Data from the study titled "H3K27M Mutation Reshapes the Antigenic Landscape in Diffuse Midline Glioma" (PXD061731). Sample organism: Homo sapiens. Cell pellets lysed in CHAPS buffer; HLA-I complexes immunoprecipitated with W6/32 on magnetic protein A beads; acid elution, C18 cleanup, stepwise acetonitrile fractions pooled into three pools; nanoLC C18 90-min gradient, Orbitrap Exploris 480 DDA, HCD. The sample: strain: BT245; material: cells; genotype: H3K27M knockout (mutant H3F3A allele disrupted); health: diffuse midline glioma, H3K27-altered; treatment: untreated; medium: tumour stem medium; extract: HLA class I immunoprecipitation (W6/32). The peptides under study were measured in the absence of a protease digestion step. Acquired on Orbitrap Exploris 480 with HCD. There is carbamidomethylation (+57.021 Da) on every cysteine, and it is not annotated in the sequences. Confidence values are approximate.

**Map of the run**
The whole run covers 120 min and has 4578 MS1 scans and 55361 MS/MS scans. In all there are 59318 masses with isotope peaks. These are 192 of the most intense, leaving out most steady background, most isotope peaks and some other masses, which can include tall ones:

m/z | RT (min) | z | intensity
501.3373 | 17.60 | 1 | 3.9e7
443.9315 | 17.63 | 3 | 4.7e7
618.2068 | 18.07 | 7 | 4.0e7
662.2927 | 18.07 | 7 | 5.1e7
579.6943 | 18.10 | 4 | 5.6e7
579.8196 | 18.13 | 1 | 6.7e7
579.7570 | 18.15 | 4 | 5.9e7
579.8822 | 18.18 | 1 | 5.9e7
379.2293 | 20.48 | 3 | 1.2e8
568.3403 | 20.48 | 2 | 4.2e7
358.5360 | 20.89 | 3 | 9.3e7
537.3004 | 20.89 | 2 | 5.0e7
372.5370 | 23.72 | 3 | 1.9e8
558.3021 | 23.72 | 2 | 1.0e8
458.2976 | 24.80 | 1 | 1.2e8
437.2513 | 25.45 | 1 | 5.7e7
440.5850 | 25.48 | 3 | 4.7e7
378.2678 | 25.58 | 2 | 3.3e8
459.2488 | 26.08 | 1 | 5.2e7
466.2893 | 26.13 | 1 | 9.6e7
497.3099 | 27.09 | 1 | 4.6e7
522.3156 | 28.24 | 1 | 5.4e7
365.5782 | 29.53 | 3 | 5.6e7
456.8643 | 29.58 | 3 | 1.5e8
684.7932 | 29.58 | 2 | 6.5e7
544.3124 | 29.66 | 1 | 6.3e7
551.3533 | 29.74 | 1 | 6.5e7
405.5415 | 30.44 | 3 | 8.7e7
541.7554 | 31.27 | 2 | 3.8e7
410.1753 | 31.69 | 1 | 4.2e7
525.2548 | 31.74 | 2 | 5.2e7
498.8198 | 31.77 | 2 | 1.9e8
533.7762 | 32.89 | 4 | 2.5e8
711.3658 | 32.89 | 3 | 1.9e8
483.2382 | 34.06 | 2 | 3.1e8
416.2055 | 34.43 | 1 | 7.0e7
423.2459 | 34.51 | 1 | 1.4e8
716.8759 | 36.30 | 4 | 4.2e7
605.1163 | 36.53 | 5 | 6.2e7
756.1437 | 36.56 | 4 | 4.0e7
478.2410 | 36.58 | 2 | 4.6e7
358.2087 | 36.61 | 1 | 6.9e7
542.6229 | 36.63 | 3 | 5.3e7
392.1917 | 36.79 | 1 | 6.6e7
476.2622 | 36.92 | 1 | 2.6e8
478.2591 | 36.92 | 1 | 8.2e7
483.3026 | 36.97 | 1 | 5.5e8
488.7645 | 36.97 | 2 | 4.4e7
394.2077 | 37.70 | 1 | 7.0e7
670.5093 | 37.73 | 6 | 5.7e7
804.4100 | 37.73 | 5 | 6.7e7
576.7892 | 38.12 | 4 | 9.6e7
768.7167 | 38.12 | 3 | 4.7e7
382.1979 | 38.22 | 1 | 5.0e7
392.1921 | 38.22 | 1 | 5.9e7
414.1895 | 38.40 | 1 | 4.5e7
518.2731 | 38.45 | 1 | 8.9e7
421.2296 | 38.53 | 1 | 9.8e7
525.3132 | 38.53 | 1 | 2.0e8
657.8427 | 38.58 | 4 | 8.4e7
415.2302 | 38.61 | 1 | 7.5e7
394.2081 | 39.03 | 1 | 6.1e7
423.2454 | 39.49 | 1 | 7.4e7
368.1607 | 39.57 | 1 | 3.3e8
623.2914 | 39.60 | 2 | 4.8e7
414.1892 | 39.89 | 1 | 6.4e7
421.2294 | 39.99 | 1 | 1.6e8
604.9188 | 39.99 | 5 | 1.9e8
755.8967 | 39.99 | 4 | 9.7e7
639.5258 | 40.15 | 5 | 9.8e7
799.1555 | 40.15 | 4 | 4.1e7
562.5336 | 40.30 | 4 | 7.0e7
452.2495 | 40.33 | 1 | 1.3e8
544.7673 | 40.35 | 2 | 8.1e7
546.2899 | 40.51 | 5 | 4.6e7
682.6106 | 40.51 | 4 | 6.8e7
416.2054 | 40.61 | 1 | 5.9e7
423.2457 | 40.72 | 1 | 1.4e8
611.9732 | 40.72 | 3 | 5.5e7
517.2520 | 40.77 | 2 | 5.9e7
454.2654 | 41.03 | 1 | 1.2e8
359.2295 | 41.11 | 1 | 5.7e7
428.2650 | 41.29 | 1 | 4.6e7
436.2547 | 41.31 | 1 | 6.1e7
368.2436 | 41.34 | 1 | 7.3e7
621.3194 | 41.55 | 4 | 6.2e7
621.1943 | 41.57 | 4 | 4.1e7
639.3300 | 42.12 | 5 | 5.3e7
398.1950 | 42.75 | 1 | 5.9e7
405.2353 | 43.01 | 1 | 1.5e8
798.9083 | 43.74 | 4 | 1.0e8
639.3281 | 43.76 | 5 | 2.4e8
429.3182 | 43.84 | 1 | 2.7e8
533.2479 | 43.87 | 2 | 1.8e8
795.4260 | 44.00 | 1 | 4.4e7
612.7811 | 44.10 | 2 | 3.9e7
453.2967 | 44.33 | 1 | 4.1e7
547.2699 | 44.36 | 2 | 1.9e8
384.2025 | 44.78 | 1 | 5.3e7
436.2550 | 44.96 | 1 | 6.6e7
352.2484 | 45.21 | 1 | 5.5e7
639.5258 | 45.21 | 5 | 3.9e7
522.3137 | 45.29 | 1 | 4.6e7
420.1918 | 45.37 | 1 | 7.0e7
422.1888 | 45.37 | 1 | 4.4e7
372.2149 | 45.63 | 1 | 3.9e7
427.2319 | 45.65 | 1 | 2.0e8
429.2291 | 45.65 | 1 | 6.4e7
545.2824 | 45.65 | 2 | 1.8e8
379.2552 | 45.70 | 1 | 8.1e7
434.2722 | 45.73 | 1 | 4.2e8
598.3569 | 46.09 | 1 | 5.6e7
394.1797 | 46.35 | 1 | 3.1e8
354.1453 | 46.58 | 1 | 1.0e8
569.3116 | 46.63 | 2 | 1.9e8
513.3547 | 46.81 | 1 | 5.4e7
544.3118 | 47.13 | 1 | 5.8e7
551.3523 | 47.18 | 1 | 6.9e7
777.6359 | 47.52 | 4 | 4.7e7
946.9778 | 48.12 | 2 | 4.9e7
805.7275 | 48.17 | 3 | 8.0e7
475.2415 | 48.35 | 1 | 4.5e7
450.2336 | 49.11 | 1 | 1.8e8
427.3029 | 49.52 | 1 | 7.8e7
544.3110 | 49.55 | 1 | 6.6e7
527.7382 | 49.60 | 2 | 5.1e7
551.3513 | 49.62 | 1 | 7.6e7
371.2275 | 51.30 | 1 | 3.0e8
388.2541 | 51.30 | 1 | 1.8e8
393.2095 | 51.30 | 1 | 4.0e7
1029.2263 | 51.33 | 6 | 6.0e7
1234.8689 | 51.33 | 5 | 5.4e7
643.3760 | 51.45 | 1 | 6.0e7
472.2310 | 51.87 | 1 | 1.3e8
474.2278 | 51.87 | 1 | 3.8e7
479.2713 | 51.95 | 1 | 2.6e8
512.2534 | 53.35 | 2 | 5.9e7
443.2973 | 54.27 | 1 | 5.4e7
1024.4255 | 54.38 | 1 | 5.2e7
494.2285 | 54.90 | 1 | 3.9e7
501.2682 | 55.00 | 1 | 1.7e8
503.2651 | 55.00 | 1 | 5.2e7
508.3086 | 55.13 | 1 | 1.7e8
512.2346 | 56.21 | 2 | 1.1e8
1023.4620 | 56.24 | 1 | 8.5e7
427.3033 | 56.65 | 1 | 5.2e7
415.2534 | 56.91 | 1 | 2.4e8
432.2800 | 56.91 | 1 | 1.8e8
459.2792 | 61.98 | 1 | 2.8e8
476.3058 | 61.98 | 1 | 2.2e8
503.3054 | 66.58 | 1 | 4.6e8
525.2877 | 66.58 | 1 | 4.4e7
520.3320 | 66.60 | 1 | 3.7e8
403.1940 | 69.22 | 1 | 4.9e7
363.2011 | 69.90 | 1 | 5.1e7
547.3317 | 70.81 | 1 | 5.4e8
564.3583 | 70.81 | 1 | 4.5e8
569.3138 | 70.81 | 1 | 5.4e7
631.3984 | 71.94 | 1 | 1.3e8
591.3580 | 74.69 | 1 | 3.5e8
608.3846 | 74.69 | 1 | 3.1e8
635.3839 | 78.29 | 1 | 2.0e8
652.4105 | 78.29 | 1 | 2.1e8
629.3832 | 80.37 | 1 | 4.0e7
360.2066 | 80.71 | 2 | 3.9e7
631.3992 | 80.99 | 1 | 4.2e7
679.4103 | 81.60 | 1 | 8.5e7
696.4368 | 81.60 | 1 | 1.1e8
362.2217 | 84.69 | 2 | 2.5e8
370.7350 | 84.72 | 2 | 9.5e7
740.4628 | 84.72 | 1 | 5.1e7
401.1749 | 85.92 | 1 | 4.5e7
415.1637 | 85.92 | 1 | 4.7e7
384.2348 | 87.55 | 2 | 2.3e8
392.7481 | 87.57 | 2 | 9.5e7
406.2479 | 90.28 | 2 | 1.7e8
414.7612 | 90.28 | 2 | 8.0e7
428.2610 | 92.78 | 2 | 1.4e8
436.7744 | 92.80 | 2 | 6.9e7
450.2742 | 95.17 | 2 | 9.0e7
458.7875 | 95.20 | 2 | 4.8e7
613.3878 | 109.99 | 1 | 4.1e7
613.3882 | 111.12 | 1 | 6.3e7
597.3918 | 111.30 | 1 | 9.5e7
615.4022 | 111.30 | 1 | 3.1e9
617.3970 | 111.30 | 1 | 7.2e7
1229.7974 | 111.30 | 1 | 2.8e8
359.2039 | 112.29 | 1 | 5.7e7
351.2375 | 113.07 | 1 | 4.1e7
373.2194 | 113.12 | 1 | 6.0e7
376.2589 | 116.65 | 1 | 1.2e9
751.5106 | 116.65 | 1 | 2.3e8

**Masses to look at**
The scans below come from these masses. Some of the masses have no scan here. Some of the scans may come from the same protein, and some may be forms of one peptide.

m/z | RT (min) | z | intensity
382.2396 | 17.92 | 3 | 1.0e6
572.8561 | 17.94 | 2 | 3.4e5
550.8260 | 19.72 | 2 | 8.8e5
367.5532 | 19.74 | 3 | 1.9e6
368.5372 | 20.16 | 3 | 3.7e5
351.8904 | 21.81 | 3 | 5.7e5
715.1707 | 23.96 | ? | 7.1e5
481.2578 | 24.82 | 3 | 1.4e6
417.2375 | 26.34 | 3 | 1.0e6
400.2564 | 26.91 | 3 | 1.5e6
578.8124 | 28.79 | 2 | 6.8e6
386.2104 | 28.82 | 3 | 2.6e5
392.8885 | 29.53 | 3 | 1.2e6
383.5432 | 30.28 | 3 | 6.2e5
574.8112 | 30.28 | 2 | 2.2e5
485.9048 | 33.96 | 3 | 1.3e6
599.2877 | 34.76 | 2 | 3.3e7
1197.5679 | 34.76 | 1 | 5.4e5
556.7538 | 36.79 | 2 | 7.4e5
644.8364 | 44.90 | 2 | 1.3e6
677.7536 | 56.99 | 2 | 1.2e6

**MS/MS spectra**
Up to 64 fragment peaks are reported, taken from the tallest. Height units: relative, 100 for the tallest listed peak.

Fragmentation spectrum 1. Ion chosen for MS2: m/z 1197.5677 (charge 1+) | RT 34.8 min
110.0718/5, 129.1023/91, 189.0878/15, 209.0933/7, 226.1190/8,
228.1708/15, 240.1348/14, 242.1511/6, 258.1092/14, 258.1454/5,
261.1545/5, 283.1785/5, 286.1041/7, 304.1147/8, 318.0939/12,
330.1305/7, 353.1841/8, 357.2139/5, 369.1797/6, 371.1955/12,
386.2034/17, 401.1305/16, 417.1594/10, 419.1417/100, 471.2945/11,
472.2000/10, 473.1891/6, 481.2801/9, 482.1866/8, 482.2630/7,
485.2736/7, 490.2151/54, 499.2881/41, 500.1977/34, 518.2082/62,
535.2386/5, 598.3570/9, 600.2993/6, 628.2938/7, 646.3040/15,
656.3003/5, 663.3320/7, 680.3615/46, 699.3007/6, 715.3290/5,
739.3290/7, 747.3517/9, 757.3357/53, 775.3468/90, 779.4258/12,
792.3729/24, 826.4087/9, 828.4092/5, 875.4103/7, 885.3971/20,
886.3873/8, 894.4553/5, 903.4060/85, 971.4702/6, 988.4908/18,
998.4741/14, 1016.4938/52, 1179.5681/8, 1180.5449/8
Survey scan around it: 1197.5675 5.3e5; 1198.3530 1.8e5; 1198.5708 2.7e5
Assigned peaks: 680.3615 -> y5, 779.4258 -> y6 +V, 894.4553 -> y7 +D, 189.0878 -> b2 +TS, 304.1147 -> b3 +D, 419.1417 -> b4 +D, 518.2082 -> b5 +V, 646.3040 -> b6 +K, 775.3468 -> b7 +E, 903.4060 -> b8 +Q, 1016.4938 -> b9 +I, 663.3320 -> y5-NH3, 500.1977 -> b5-H2O, 628.2938 -> b6-H2O, 757.3357 -> b7-H2O, 885.3971 -> b8-H2O, 886.3873 -> b8-NH3, 998.4741 -> b9-H2O, 490.2151 -> a5, 747.3517 -> a7, 875.4103 -> a8, 988.4908 -> a9, 1180.5449 -> parent-NH3, 228.1708 -> int VK, 240.1348 -> int KE-H2O, 242.1511 -> int QI, 258.1092 -> int EQ, 258.1454 -> int KE, 318.0939 -> int SDD, 330.1305 -> int DDV, 353.1841 -> int EQI-H2O, 357.2139 -> int VKE, 371.1955 -> int EQI, 386.2034 -> int KEQ, 417.1594 -> int SDDV, 485.2736 -> int VKEQ, 499.2881 -> int KEQI
Assignment: TSDDVKEQIY [99%]
Protein: Small ribosomal subunit protein uS15 (RPS13, P62277)

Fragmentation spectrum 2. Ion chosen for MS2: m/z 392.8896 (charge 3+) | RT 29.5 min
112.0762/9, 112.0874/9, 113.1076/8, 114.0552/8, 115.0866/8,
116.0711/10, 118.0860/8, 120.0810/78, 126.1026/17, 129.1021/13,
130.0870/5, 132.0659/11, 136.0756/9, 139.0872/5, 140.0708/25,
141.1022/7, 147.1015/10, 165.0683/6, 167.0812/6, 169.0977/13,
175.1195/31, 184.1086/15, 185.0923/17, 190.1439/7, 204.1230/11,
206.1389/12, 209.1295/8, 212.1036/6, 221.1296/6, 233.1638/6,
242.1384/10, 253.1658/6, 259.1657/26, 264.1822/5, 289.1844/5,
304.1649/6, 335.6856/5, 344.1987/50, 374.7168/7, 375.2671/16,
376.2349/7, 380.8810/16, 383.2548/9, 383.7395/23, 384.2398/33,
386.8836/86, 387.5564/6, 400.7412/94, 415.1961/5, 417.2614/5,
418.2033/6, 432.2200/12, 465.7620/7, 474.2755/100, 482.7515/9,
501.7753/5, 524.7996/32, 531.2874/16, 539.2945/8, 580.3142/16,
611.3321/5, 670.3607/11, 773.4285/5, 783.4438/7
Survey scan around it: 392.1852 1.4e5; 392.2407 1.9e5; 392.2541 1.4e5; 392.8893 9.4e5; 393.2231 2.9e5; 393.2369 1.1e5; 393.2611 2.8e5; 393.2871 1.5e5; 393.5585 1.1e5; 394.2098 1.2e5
Assigned peaks: 175.1195 -> y1 +R, 304.1649 -> y2 +E, 432.2200 -> y3 +Q, 531.2874 -> y4 +V, 344.1987 -> y5(2+) +R, 400.7412 -> y6(2+) +L, 474.2755 -> y7(2+) +F, 524.7996 -> y8(2+) +T, 501.7753 -> b8(2+), 415.1961 -> y3-NH3, 670.3607 -> y5-NH3, 335.6856 -> y5-NH3(2+), 783.4438 -> y6-NH3, 465.7620 -> y7-NH3(2+), 212.1036 -> b2-H2O, 386.8836 -> parent-H2O(3+), 417.2614 -> int FLR, 112.0874 -> imm. R-NH3, 120.0810 -> imm. F
Assignment: QTFLRVQER [99%]
Protein: Vacuolar protein sorting-associated protein 72 homolog (VPS72, Q15906)

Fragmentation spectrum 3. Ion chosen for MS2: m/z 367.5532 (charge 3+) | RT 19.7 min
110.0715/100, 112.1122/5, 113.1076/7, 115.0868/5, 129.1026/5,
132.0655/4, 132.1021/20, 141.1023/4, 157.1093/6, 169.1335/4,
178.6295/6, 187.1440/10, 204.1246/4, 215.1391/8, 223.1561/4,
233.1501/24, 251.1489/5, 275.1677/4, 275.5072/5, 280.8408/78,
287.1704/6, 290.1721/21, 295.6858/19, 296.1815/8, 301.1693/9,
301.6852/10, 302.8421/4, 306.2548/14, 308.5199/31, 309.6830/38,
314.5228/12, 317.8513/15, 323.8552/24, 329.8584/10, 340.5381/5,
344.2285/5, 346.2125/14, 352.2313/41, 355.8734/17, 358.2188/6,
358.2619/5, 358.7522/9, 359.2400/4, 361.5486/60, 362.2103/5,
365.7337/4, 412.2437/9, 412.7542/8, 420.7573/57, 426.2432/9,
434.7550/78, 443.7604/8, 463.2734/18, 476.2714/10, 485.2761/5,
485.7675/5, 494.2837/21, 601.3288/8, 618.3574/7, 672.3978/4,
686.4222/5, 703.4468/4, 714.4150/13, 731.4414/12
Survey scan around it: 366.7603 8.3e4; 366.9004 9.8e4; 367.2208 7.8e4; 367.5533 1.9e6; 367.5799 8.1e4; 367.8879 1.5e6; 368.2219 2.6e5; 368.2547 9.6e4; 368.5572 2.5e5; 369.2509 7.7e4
Assigned peaks: 132.1021 -> y1 +L, 233.1501 -> y2 +T, 157.1093 -> b2(2+) +RR, 618.3574 -> b5 +APH, 309.6830 -> b5(2+), 731.4414 -> b6 +L, 434.7550 -> b7(2+) +H, 485.2761 -> b8(2+) +T, 215.1391 -> y2-H2O, 296.1815 -> b2-NH3, 601.3288 -> b5-NH3, 301.1693 -> b5-NH3(2+), 714.4150 -> b6-NH3, 426.2432 -> b7-NH3(2+), 476.2714 -> b8-H2O(2+), 703.4468 -> a6, 361.5486 -> parent-H2O(3+), 223.1561 -> int HL-CO, 251.1489 -> int HL, 110.0715 -> imm. H
Assignment: RRAPHLHTL [99%]
Protein: Cyclin-G-associated kinase (GAK, O14976)

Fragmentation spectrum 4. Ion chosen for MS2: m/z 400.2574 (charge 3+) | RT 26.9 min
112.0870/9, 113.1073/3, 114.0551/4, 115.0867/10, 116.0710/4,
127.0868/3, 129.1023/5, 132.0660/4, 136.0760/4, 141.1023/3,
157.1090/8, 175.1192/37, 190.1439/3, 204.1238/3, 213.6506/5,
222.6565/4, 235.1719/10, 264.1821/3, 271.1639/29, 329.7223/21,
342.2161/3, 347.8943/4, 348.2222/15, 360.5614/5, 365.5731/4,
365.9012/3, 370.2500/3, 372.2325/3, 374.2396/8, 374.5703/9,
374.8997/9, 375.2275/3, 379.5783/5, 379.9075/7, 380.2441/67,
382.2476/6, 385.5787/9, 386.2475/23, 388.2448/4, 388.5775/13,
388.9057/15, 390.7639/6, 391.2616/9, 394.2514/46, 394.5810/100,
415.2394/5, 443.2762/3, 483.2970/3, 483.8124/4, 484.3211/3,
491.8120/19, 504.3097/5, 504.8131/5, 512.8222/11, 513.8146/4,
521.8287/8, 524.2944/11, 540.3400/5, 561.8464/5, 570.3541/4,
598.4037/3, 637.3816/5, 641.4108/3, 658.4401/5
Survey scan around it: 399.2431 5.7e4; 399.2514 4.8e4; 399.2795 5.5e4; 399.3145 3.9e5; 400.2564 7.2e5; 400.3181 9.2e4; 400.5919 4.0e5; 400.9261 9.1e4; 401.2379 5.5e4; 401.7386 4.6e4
Assigned peaks: 175.1192 -> y1 +R, 658.4401 -> y5, 329.7223 -> y5(2+), 521.8287 -> y8(2+) +LRD, 348.2222 -> y8(3+), 213.6506 -> b3(2+) +RLR, 271.1639 -> b4(2+) +D, 512.8222 -> b8(2+), 157.1090 -> y1-H2O, 415.2394 -> y3-NH3, 641.4108 -> y5-NH3, 127.0868 -> b2-NH3(2+), 524.2944 -> b4-NH3, 637.3816 -> b5-NH3, 504.3097 -> b8-NH3(2+), 394.2514 -> parent-H2O(3+), 394.5810 -> parent-NH3(3+), 484.3211 -> int LLTR, 112.0870 -> imm. R-NH3, 504.8131 -> b8-NH3(2+) iso1
Assignment: RLRDLLTRR [98%]
Protein: Delta(3,5)-Delta(2,4)-dienoyl-CoA isomerase, mitochondrial (ECH1, Q13011)

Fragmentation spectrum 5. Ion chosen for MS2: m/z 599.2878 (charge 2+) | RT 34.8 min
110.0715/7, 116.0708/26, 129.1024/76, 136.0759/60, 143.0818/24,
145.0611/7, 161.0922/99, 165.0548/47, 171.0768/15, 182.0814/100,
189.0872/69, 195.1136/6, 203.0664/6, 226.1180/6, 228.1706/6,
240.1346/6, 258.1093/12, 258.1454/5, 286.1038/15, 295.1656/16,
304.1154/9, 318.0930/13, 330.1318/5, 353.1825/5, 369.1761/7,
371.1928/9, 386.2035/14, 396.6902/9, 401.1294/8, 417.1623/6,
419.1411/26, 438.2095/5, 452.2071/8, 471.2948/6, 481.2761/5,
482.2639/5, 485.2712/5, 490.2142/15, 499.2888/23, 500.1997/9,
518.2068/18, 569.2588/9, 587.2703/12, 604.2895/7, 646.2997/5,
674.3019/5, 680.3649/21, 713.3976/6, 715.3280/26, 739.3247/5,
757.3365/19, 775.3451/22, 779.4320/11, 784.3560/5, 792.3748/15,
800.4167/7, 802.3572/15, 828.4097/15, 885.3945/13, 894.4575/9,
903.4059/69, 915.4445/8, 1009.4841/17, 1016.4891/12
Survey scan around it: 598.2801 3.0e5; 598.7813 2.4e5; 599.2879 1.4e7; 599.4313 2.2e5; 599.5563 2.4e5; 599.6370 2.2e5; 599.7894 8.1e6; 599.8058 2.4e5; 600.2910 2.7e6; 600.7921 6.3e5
The same neutral mass as scan 1, at another charge and at about the same time. Shared peaks include that scan's b5, b6, b7, b8, b9, y5, y6 and y7.
Assigned peaks: 182.0814 -> y1 +Y, 295.1656 -> y2 +I, 680.3649 -> y5 +KEQ, 779.4320 -> y6 +V, 894.4575 -> y7 +D, 1009.4841 -> y8 +D, 189.0872 -> b2 +TS, 304.1154 -> b3 +D, 419.1411 -> b4 +D, 518.2068 -> b5 +V, 646.2997 -> b6 +K, 775.3451 -> b7 +E, 903.4059 -> b8 +Q, 452.2071 -> b8(2+), 1016.4891 -> b9 +I, 171.0768 -> b2-H2O, 286.1038 -> b3-H2O, 401.1294 -> b4-H2O, 500.1997 -> b5-H2O, 757.3365 -> b7-H2O, 885.3945 -> b8-H2O, 161.0922 -> a2, 490.2142 -> a5, 203.0664 -> int SD, 228.1706 -> int VK, 240.1346 -> int KE-H2O, 258.1093 -> int EQ, 258.1454 -> int KE, 318.0930 -> int SDD, 330.1318 -> int DDV, 353.1825 -> int EQI-H2O, 371.1928 -> int EQI, 386.2035 -> int KEQ, 417.1623 -> int SDDV, 485.2712 -> int VKEQ, 499.2888 -> int KEQI, 136.0759 -> imm. Y
Assignment: TSDDVKEQIY [99%]
Protein: Small ribosomal subunit protein uS15 (RPS13, P62277)

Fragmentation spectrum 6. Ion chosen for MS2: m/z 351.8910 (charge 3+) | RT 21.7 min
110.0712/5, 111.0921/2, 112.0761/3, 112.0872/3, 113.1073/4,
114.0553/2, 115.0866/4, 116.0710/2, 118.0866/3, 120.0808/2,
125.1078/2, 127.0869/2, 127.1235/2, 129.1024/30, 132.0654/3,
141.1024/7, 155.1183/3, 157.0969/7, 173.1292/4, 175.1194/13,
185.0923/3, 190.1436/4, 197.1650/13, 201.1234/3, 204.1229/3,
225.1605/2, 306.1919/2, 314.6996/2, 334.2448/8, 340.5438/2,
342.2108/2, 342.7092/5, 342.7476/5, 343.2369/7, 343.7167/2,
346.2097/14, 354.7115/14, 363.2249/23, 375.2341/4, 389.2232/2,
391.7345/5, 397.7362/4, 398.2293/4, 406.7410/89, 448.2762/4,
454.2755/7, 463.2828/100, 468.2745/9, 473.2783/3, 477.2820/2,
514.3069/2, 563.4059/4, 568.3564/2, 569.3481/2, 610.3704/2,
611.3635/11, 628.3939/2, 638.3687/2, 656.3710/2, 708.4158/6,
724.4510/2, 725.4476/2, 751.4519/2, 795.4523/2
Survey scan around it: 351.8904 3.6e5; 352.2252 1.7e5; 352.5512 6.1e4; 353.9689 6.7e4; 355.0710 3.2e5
Assigned peaks: 175.1194 -> y1 +R, 375.2341 -> y3 +SL, 628.3939 -> y5 +PR, 314.6996 -> y5(2+), 725.4476 -> y6 +P, 363.2249 -> y6(2+), 406.7410 -> y7(2+) +S, 463.2828 -> y8(2+) +I, 514.3069 -> y4-NH3, 610.3704 -> y5-H2O, 611.3635 -> y5-NH3, 708.4158 -> y6-NH3, 354.7115 -> y6-NH3(2+), 795.4523 -> y7-NH3, 397.7362 -> y7-H2O(2+), 398.2293 -> y7-NH3(2+), 454.2755 -> y8-H2O(2+), 225.1605 -> b2-NH3, 346.2097 -> parent-NH3(3+), 157.0969 -> int SP-CO, 173.1292 -> int IS-CO, 185.0923 -> int SP, 201.1234 -> int IS, 112.0872 -> imm. R-NH3
Assignment: KISPPRSLR [99%]
Protein: Kinesin-like protein KIF1B (KIF1B, O60333)

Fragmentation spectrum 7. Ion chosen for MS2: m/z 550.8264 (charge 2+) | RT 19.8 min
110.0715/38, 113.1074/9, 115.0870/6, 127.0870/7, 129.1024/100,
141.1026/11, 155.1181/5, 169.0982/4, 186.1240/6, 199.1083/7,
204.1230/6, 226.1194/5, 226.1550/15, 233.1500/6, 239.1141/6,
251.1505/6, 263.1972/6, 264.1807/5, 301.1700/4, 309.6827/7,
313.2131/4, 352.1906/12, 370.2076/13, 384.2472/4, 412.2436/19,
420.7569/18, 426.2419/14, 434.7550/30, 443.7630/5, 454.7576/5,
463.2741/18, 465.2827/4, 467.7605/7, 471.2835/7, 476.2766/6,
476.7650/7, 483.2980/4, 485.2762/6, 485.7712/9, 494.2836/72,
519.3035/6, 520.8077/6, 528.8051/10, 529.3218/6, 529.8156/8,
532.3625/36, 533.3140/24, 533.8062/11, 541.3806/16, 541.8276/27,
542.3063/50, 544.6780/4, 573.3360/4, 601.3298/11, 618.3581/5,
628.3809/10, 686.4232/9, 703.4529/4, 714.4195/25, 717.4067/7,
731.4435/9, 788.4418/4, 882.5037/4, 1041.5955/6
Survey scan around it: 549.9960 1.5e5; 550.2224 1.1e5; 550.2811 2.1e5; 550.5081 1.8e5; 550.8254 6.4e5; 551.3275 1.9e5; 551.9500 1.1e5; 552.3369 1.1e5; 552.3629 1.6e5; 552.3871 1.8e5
Same neutral mass as scan 3, at another charge and at about the same time. The peaks in common include scan 3's b5, b5(2+), b6, b7(2+), b8(2+) and y2.
Assigned peaks: 233.1500 -> y2 +TL, 370.2076 -> y3 +H, 483.2980 -> y4 +L, 717.4067 -> y6 +PH, 788.4418 -> y7 +A, 313.2131 -> b2 +RR, 384.2472 -> b3 +A, 618.3581 -> b5 +PH, 309.6827 -> b5(2+), 731.4435 -> b6 +L, 434.7550 -> b7(2+) +H, 485.2762 -> b8(2+) +T, 465.2827 -> y4-H2O, 601.3298 -> b5-NH3, 301.1700 -> b5-NH3(2+), 714.4195 -> b6-NH3, 426.2419 -> b7-NH3(2+), 476.2766 -> b8-H2O(2+), 476.7650 -> b8-NH3(2+), 703.4529 -> a6, 541.8276 -> parent-H2O(2+), 542.3063 -> parent-NH3(2+), 110.0715 -> imm. H
Assignment: RRAPHLHTL [99%]
Protein: Cyclin-G-associated kinase (GAK, O14976)

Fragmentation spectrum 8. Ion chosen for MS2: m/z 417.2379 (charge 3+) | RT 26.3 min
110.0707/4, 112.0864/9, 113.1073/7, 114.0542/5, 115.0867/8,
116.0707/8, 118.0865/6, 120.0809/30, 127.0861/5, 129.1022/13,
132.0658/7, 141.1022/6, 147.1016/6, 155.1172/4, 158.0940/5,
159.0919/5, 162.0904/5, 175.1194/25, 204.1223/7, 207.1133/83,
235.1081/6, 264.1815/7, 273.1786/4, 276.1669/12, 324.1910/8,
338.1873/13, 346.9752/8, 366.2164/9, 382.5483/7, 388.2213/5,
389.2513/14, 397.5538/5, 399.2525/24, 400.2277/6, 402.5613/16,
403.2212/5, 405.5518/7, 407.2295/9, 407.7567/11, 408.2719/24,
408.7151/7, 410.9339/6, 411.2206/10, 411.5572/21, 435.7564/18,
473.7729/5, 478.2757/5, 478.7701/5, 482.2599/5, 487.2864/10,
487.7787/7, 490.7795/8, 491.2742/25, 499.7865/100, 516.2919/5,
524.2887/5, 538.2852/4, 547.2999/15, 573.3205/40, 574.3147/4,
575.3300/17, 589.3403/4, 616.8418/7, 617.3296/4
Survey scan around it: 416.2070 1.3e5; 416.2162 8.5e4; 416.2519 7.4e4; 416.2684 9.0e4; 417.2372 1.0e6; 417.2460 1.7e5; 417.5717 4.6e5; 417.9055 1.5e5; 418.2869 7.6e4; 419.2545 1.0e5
Assigned peaks: 175.1194 -> y1 +R, 276.1669 -> y2 +T, 389.2513 -> y3 +I, 575.3300 -> y4 +W, 366.2164 -> y5(2+) +R, 235.1081 -> b2 +SF, 338.1873 -> b5(2+) +QRR, 158.0940 -> y1-NH3, 435.7564 -> y6-NH3(2+), 499.7865 -> y7-NH3(2+), 573.3205 -> y8-NH3(2+), 478.7701 -> b7-H2O(2+), 207.1133 -> a2, 411.5572 -> parent-NH3(3+), 112.0864 -> imm. R-NH3, 120.0809 -> imm. F, 159.0919 -> imm. W
Assignment: SFQRRWITR [99%]
Protein: Actin-like protein 10 (ACTL10, Q5JWF8)

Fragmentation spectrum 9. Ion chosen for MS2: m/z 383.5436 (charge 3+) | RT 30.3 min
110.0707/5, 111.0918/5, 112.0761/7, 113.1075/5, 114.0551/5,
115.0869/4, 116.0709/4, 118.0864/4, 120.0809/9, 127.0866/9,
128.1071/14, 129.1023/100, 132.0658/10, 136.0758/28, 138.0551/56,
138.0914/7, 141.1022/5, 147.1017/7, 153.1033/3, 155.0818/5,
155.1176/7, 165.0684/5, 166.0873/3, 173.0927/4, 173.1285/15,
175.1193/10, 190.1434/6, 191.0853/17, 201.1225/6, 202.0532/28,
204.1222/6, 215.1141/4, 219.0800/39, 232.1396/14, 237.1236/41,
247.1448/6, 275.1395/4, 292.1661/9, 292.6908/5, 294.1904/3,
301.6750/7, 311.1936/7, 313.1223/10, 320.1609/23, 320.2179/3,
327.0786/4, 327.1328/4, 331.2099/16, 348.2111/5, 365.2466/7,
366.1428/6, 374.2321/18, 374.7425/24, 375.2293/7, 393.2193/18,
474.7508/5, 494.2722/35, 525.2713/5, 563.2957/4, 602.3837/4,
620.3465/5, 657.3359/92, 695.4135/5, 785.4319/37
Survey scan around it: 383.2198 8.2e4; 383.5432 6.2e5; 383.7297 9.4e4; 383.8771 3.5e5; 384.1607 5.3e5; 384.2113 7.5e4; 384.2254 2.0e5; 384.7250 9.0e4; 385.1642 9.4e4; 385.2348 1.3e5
Assigned peaks: 175.1193 -> y1 +R, 232.1396 -> y2 +G, 331.2099 -> y3 +V, 494.2722 -> y4 +Y, 657.3359 -> y5 +Y, 785.4319 -> y6 +K, 393.2193 -> y6(2+), 474.7508 -> y7(2+) +Y, 525.2713 -> y8(2+) +T, 201.1225 -> b2 +VT, 215.1141 -> y2-NH3, 173.1285 -> a2, 320.1609 -> int YVG, 136.0758 -> imm. Y
Assignment: VTYKYYVGR [99%]
Protein: PCI domain-containing protein 2 (PCID2, Q5JVF3)

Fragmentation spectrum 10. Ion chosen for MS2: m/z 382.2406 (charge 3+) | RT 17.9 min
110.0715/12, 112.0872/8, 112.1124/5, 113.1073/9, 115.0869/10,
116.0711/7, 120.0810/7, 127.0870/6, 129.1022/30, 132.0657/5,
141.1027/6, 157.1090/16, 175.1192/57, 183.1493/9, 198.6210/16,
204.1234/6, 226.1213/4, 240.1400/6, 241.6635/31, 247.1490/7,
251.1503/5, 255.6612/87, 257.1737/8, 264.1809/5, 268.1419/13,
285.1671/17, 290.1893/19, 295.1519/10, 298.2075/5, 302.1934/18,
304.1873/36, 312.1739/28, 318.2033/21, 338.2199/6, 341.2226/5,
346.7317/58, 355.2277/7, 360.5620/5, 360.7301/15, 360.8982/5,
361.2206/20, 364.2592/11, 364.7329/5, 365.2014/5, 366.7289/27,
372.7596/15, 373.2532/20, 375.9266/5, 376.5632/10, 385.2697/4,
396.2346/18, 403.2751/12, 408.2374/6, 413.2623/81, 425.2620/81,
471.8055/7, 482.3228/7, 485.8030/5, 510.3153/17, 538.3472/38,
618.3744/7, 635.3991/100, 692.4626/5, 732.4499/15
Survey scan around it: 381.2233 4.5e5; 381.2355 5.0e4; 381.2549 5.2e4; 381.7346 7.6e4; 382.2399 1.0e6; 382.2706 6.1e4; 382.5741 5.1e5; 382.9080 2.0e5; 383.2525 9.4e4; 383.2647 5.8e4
Assigned peaks: 175.1192 -> y1 +R, 425.2620 -> y3 +IH, 538.3472 -> y4 +I, 635.3991 -> y5 +P, 318.2033 -> y5(2+), 732.4499 -> y6 +P, 366.7289 -> y6(2+), 285.1671 -> b2 +RQ, 413.2623 -> b3 +K, 510.3153 -> b4 +P, 255.6612 -> b4(2+), 304.1873 -> b5(2+) +P, 360.7301 -> b6(2+) +I, 485.8030 -> b8(2+) +IH, 157.1090 -> y1-H2O, 295.1519 -> y2-NH3, 408.2374 -> y3-NH3, 618.3744 -> y5-NH3, 268.1419 -> b2-NH3, 396.2346 -> b3-NH3, 198.6210 -> b3-NH3(2+), 247.1490 -> b4-NH3(2+), 257.1737 -> a2, 385.2697 -> a3, 482.3228 -> a4, 376.5632 -> parent-NH3(3+), 251.1503 -> int IH, 110.0715 -> imm. H, 112.0872 -> imm. R-NH3
Assignment: RQKPPIIHR [99%]
Protein: Cyclin-G-associated kinase (GAK, O14976)

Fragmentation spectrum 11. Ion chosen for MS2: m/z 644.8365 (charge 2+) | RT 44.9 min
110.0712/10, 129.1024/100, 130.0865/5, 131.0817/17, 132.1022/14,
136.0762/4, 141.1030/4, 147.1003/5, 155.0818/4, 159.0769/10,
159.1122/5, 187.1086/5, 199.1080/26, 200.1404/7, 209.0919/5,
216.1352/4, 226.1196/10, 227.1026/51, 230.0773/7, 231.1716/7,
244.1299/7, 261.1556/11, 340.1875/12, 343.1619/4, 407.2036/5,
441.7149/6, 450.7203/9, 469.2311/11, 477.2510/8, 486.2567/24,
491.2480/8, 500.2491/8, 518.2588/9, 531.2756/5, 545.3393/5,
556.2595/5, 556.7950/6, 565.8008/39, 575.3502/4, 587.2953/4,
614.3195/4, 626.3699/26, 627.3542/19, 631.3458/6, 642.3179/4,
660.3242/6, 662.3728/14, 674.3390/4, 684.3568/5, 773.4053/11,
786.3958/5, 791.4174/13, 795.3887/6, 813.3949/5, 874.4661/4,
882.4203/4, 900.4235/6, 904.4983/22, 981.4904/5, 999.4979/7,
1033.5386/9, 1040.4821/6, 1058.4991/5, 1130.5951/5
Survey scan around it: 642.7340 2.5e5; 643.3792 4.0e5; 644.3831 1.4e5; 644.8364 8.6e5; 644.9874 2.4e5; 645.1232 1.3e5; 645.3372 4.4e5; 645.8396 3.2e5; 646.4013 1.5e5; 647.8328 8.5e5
Assigned peaks: 132.1022 -> y1 +L, 231.1716 -> y2 +V, 662.3728 -> y6, 791.4174 -> y7 +E, 904.4983 -> y8 +L, 1033.5386 -> y9 +E, 1130.5951 -> y10 +P, 565.8008 -> y10(2+), 159.0769 -> b2 +SA, 1058.4991 -> b10, 773.4053 -> y7-H2O, 556.7950 -> y10-H2O(2+), 1040.4821 -> b10-H2O, 131.0817 -> a2, 340.1875 -> int PEL, 469.2311 -> int PELE, 556.2595 -> int PELES, 684.3568 -> int PELESK
Assignment: SAPELESKESVL [99%]
Protein: Neutral amino acid transporter A (SLC1A4, P43007)

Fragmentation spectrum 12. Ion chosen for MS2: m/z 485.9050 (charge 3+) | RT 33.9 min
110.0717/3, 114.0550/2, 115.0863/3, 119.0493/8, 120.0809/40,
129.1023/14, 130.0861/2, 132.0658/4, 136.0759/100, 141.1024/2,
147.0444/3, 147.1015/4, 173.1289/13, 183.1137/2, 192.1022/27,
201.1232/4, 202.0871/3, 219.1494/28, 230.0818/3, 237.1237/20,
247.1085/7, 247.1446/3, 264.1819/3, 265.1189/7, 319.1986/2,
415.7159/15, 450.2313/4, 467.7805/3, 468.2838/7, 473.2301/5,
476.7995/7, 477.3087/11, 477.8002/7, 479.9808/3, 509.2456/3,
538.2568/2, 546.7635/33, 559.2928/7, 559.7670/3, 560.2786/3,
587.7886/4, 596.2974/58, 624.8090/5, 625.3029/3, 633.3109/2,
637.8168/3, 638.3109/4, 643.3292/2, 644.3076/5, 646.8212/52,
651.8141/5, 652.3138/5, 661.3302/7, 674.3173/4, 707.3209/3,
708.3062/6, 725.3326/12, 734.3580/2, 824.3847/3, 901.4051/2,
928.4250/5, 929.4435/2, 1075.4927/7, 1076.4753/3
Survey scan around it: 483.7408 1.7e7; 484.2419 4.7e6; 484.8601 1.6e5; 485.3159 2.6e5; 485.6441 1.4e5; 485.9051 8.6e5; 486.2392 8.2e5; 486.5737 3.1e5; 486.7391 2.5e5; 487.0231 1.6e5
Assigned peaks: 559.2928 -> y5, 674.3173 -> y6 +D, 415.7159 -> y7(2+) +R, 473.2301 -> y8(2+) +D, 546.7635 -> y9(2+) +F, 596.2974 -> y10(2+) +V, 646.8212 -> y11(2+) +T, 265.1189 -> b2 +YT, 928.4250 -> y8-NH3, 1075.4927 -> y9-NH3, 587.7886 -> y10-NH3(2+), 637.8168 -> y11-H2O(2+), 638.3109 -> y11-NH3(2+), 247.1085 -> b2-H2O, 237.1237 -> a2, 173.1289 -> int TV-CO, 183.1137 -> int TV-H2O, 201.1232 -> int TV, 219.1494 -> int VF-CO, 247.1446 -> int VF, 120.0809 -> imm. F, 136.0759 -> imm. Y
Assignment: YTVFDRDNNRVG [99%]
Protein: Cathepsin D (CTSD, P07339)

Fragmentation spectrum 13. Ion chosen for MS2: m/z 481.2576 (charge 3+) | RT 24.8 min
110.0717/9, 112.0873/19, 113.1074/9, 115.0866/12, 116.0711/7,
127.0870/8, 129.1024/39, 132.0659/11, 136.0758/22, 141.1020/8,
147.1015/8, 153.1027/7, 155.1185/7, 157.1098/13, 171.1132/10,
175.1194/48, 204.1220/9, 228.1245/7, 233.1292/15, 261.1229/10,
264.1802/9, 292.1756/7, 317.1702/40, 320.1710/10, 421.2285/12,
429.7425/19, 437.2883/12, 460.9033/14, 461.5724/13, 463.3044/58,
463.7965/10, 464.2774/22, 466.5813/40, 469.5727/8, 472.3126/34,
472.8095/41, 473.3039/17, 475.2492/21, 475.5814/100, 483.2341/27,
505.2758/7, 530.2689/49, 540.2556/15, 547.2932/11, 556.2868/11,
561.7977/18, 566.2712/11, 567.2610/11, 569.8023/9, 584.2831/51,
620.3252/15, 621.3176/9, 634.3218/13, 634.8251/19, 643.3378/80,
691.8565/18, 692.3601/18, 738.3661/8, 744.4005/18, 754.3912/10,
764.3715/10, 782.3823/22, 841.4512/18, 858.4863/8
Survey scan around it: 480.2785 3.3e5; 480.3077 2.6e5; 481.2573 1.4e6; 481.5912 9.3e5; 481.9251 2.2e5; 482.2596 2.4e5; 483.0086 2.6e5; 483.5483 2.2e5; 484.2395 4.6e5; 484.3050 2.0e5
Assigned peaks: 175.1194 -> y1 +R, 547.2932 -> y4 +SRE, 429.7425 -> y7(2+) +PTI, 561.7977 -> y9(2+) +YT, 320.1710 -> b2 +RY, 483.2341 -> b3 +Y, 584.2831 -> b4 +T, 782.3823 -> b6 +PT, 569.8023 -> b9(2+) +ISR, 634.3218 -> b10(2+) +E, 157.1098 -> y1-H2O, 530.2689 -> y4-NH3, 744.4005 -> y6-NH3, 841.4512 -> y7-NH3, 421.2285 -> y7-NH3(2+), 566.2712 -> b4-H2O, 567.2610 -> b4-NH3, 764.3715 -> b6-H2O, 292.1756 -> a2, 556.2868 -> a4, 754.3912 -> a6, 475.2492 -> parent-H2O(3+), 475.5814 -> parent-NH3(3+), 112.0873 -> imm. R-NH3, 136.0758 -> imm. Y, 634.8251 -> b10(2+) iso1
Assignment: RYYTPTISRER [99%]
Protein: Proteasome subunit beta type-2 (PSMB2, P49721)

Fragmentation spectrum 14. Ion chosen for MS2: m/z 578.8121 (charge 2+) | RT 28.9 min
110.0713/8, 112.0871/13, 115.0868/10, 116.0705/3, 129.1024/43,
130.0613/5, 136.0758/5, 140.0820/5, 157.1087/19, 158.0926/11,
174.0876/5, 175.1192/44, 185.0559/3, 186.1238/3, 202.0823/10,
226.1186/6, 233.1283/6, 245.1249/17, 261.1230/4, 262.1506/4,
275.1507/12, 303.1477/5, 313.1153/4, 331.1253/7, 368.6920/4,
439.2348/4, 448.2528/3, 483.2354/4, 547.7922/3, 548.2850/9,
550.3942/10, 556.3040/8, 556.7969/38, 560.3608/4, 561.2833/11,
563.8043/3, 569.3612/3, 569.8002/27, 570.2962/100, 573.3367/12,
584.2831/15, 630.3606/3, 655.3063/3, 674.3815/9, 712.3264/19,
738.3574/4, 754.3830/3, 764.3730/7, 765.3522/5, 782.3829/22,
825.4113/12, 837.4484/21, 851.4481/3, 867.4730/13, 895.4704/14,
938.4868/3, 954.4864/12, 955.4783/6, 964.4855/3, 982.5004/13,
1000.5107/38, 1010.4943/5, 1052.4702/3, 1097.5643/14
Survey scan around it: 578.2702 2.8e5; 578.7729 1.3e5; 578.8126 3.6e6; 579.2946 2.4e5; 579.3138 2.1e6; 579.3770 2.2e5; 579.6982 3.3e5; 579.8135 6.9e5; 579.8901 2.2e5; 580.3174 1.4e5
Against scan 13, this peptide measures about 285.14 Da lighter. Shared peaks include that scan's b3, b4, b6 and y1. Shifted by that mass: scan 13's y4 to 262.1506 (y2 here).
Assigned peaks: 175.1192 -> y1 +R, 262.1506 -> y2 +S, 573.3367 -> y5 +PTI, 674.3815 -> y6 +T, 837.4484 -> y7 +Y, 1000.5107 -> y8 +Y, 483.2354 -> b3 +RYY, 584.2831 -> b4 +T, 782.3829 -> b6 +PT, 895.4704 -> b7 +I, 982.5004 -> b8 +S, 157.1087 -> y1-H2O, 158.0926 -> y1-NH3, 245.1249 -> y2-NH3, 556.3040 -> y5-NH3, 303.1477 -> b2-NH3, 764.3730 -> b6-H2O, 765.3522 -> b6-NH3, 439.2348 -> b7-H2O(2+), 964.4855 -> b8-H2O, 867.4730 -> a7, 569.8002 -> parent-H2O(2+), 570.2962 -> parent-NH3(2+), 112.0871 -> imm. R-NH3, 136.0758 -> imm. Y
Assignment: RYYTPTISR [99%]
Protein: Proteasome subunit beta type-2 (PSMB2, P49721)
Another precursor seems to contribute: NSELGSETRY [z=2] - 202.0823 -> b2, 331.1253 -> b3, 655.3063 -> y5, 712.3264 -> y6, 825.4113 -> y7

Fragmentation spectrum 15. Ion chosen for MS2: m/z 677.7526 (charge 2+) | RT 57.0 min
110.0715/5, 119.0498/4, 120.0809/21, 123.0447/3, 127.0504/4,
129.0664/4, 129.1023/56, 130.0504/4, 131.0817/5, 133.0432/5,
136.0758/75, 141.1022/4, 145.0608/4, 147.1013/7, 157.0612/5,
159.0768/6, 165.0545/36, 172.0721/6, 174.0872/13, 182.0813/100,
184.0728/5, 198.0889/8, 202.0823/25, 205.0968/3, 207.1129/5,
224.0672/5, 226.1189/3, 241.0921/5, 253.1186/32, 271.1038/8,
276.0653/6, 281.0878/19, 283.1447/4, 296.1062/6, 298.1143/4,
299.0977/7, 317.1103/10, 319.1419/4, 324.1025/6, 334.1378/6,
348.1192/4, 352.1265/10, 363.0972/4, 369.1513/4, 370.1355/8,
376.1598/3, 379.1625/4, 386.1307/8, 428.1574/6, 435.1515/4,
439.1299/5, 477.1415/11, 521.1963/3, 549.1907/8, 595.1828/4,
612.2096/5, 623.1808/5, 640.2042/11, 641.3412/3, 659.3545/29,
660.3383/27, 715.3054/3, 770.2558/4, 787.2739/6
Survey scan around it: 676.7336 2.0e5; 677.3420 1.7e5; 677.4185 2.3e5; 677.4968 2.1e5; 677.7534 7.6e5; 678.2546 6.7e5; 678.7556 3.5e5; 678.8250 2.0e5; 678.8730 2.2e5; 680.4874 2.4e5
Assigned peaks: 182.0813 -> y1 +Y, 253.1186 -> y2 +A, 715.3054 -> y7, 202.0823 -> b2 +NS, 317.1103 -> b3 +D, 477.1415 -> b4 +C, 640.2042 -> b5 +Y, 787.2739 -> b6 +F, 379.1625 -> y4-H2O, 184.0728 -> b2-H2O, 299.0977 -> b3-H2O, 623.1808 -> b5-NH3, 174.0872 -> a2, 612.2096 -> a5, 127.0504 -> int GS-H2O, 131.0817 -> int SA-CO, 145.0608 -> int GS, 159.0768 -> int SA, 172.0721 -> int GN, 205.0968 -> int FG, 276.0653 -> int DC, 296.1062 -> int CY-CO, 319.1419 -> int FGN, 324.1025 -> int CY, 363.0972 -> int SDC, 376.1598 -> int FGNG, 439.1299 -> int DCY, 120.0809 -> imm. F, 133.0432 -> imm. C(cam), 136.0758 -> imm. Y
Assignment: NSDCYFGNGSAY [99%]
Protein: Tissue-type plasminogen activator (PLAT, P00750)

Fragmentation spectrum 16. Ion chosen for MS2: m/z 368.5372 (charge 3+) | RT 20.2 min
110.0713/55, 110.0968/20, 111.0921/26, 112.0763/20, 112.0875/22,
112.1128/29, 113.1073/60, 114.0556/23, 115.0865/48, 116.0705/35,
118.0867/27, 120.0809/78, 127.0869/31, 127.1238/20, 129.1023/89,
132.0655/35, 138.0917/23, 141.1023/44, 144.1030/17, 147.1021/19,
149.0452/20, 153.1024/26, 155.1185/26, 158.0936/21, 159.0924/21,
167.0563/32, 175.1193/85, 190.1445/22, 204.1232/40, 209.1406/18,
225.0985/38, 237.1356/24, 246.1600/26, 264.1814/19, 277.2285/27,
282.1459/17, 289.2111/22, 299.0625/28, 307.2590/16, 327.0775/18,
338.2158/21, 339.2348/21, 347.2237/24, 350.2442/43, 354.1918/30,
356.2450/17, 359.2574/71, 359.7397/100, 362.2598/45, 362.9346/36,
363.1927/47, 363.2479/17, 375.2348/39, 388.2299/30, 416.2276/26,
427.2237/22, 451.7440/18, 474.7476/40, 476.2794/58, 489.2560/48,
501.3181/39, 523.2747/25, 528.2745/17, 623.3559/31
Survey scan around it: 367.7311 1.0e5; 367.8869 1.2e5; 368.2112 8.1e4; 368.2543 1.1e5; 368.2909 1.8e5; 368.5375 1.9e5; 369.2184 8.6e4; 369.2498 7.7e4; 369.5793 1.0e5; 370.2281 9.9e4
Assigned peaks: 175.1193 -> y1 +R, 375.2348 -> y3 +SL, 476.2794 -> y4 +T, 623.3559 -> y5 +F, 158.0936 -> y1-NH3, 110.0713 -> imm. H, 112.0875 -> imm. R-NH3, 120.0809 -> imm. F
Assignment: KSHQFTSLR [99%]
Protein: Kinesin-like protein KIF1B (KIF1B, O60333)

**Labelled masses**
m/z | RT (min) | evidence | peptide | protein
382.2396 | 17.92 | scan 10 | RQKPPIIHR | GAK
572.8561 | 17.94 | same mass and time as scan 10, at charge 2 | RQKPPIIHR | GAK
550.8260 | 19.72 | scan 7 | RRAPHLHTL | GAK
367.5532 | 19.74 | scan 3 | RRAPHLHTL | GAK
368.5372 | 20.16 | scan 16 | KSHQFTSLR | KIF1B
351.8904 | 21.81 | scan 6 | KISPPRSLR | KIF1B
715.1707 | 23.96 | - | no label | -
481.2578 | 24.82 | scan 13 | RYYTPTISRER | PSMB2
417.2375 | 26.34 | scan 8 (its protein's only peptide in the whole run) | SFQRRWITR | ACTL10 (rests on one peptide)
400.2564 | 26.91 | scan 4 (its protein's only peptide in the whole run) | RLRDLLTRR | ECH1 (rests on one peptide)
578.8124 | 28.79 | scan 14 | RYYTPTISR | PSMB2
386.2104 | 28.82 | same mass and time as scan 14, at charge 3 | RYYTPTISR | PSMB2
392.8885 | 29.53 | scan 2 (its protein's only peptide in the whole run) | QTFLRVQER | VPS72 (rests on one peptide)
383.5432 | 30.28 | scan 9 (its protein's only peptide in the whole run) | VTYKYYVGR | PCID2 (rests on one peptide)
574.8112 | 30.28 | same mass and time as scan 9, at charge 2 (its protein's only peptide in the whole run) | VTYKYYVGR | PCID2 (rests on one peptide)
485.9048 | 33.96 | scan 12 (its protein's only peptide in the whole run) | YTVFDRDNNRVG | CTSD (rests on one peptide)
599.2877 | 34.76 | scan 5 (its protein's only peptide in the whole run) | TSDDVKEQIY | RPS13 (rests on one peptide)
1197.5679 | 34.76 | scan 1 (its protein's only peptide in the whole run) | TSDDVKEQIY | RPS13 (rests on one peptide)
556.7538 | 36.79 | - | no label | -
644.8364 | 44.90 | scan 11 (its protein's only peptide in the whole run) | SAPELESKESVL | SLC1A4 (rests on one peptide)
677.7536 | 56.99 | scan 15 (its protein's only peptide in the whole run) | NSDCYFGNGSAY | PLAT (rests on one peptide)

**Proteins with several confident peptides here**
- Scans 3, 7 and 10: 2 peptides of Cyclin-G-associated kinase (GAK, O14976). These scans cover residues 164-172 and 477-485 of its 1311 residues.
- Scans 6 and 16: 2 peptides of Kinesin-like protein KIF1B (KIF1B, O60333). These scans cover residues 755-763 and 1414-1422 of its 1816 residues.
- Scans 13 and 14: 2 peptides of Proteasome subunit beta type-2 (PSMB2, P49721). These scans cover residues 145-155 of its 201 residues.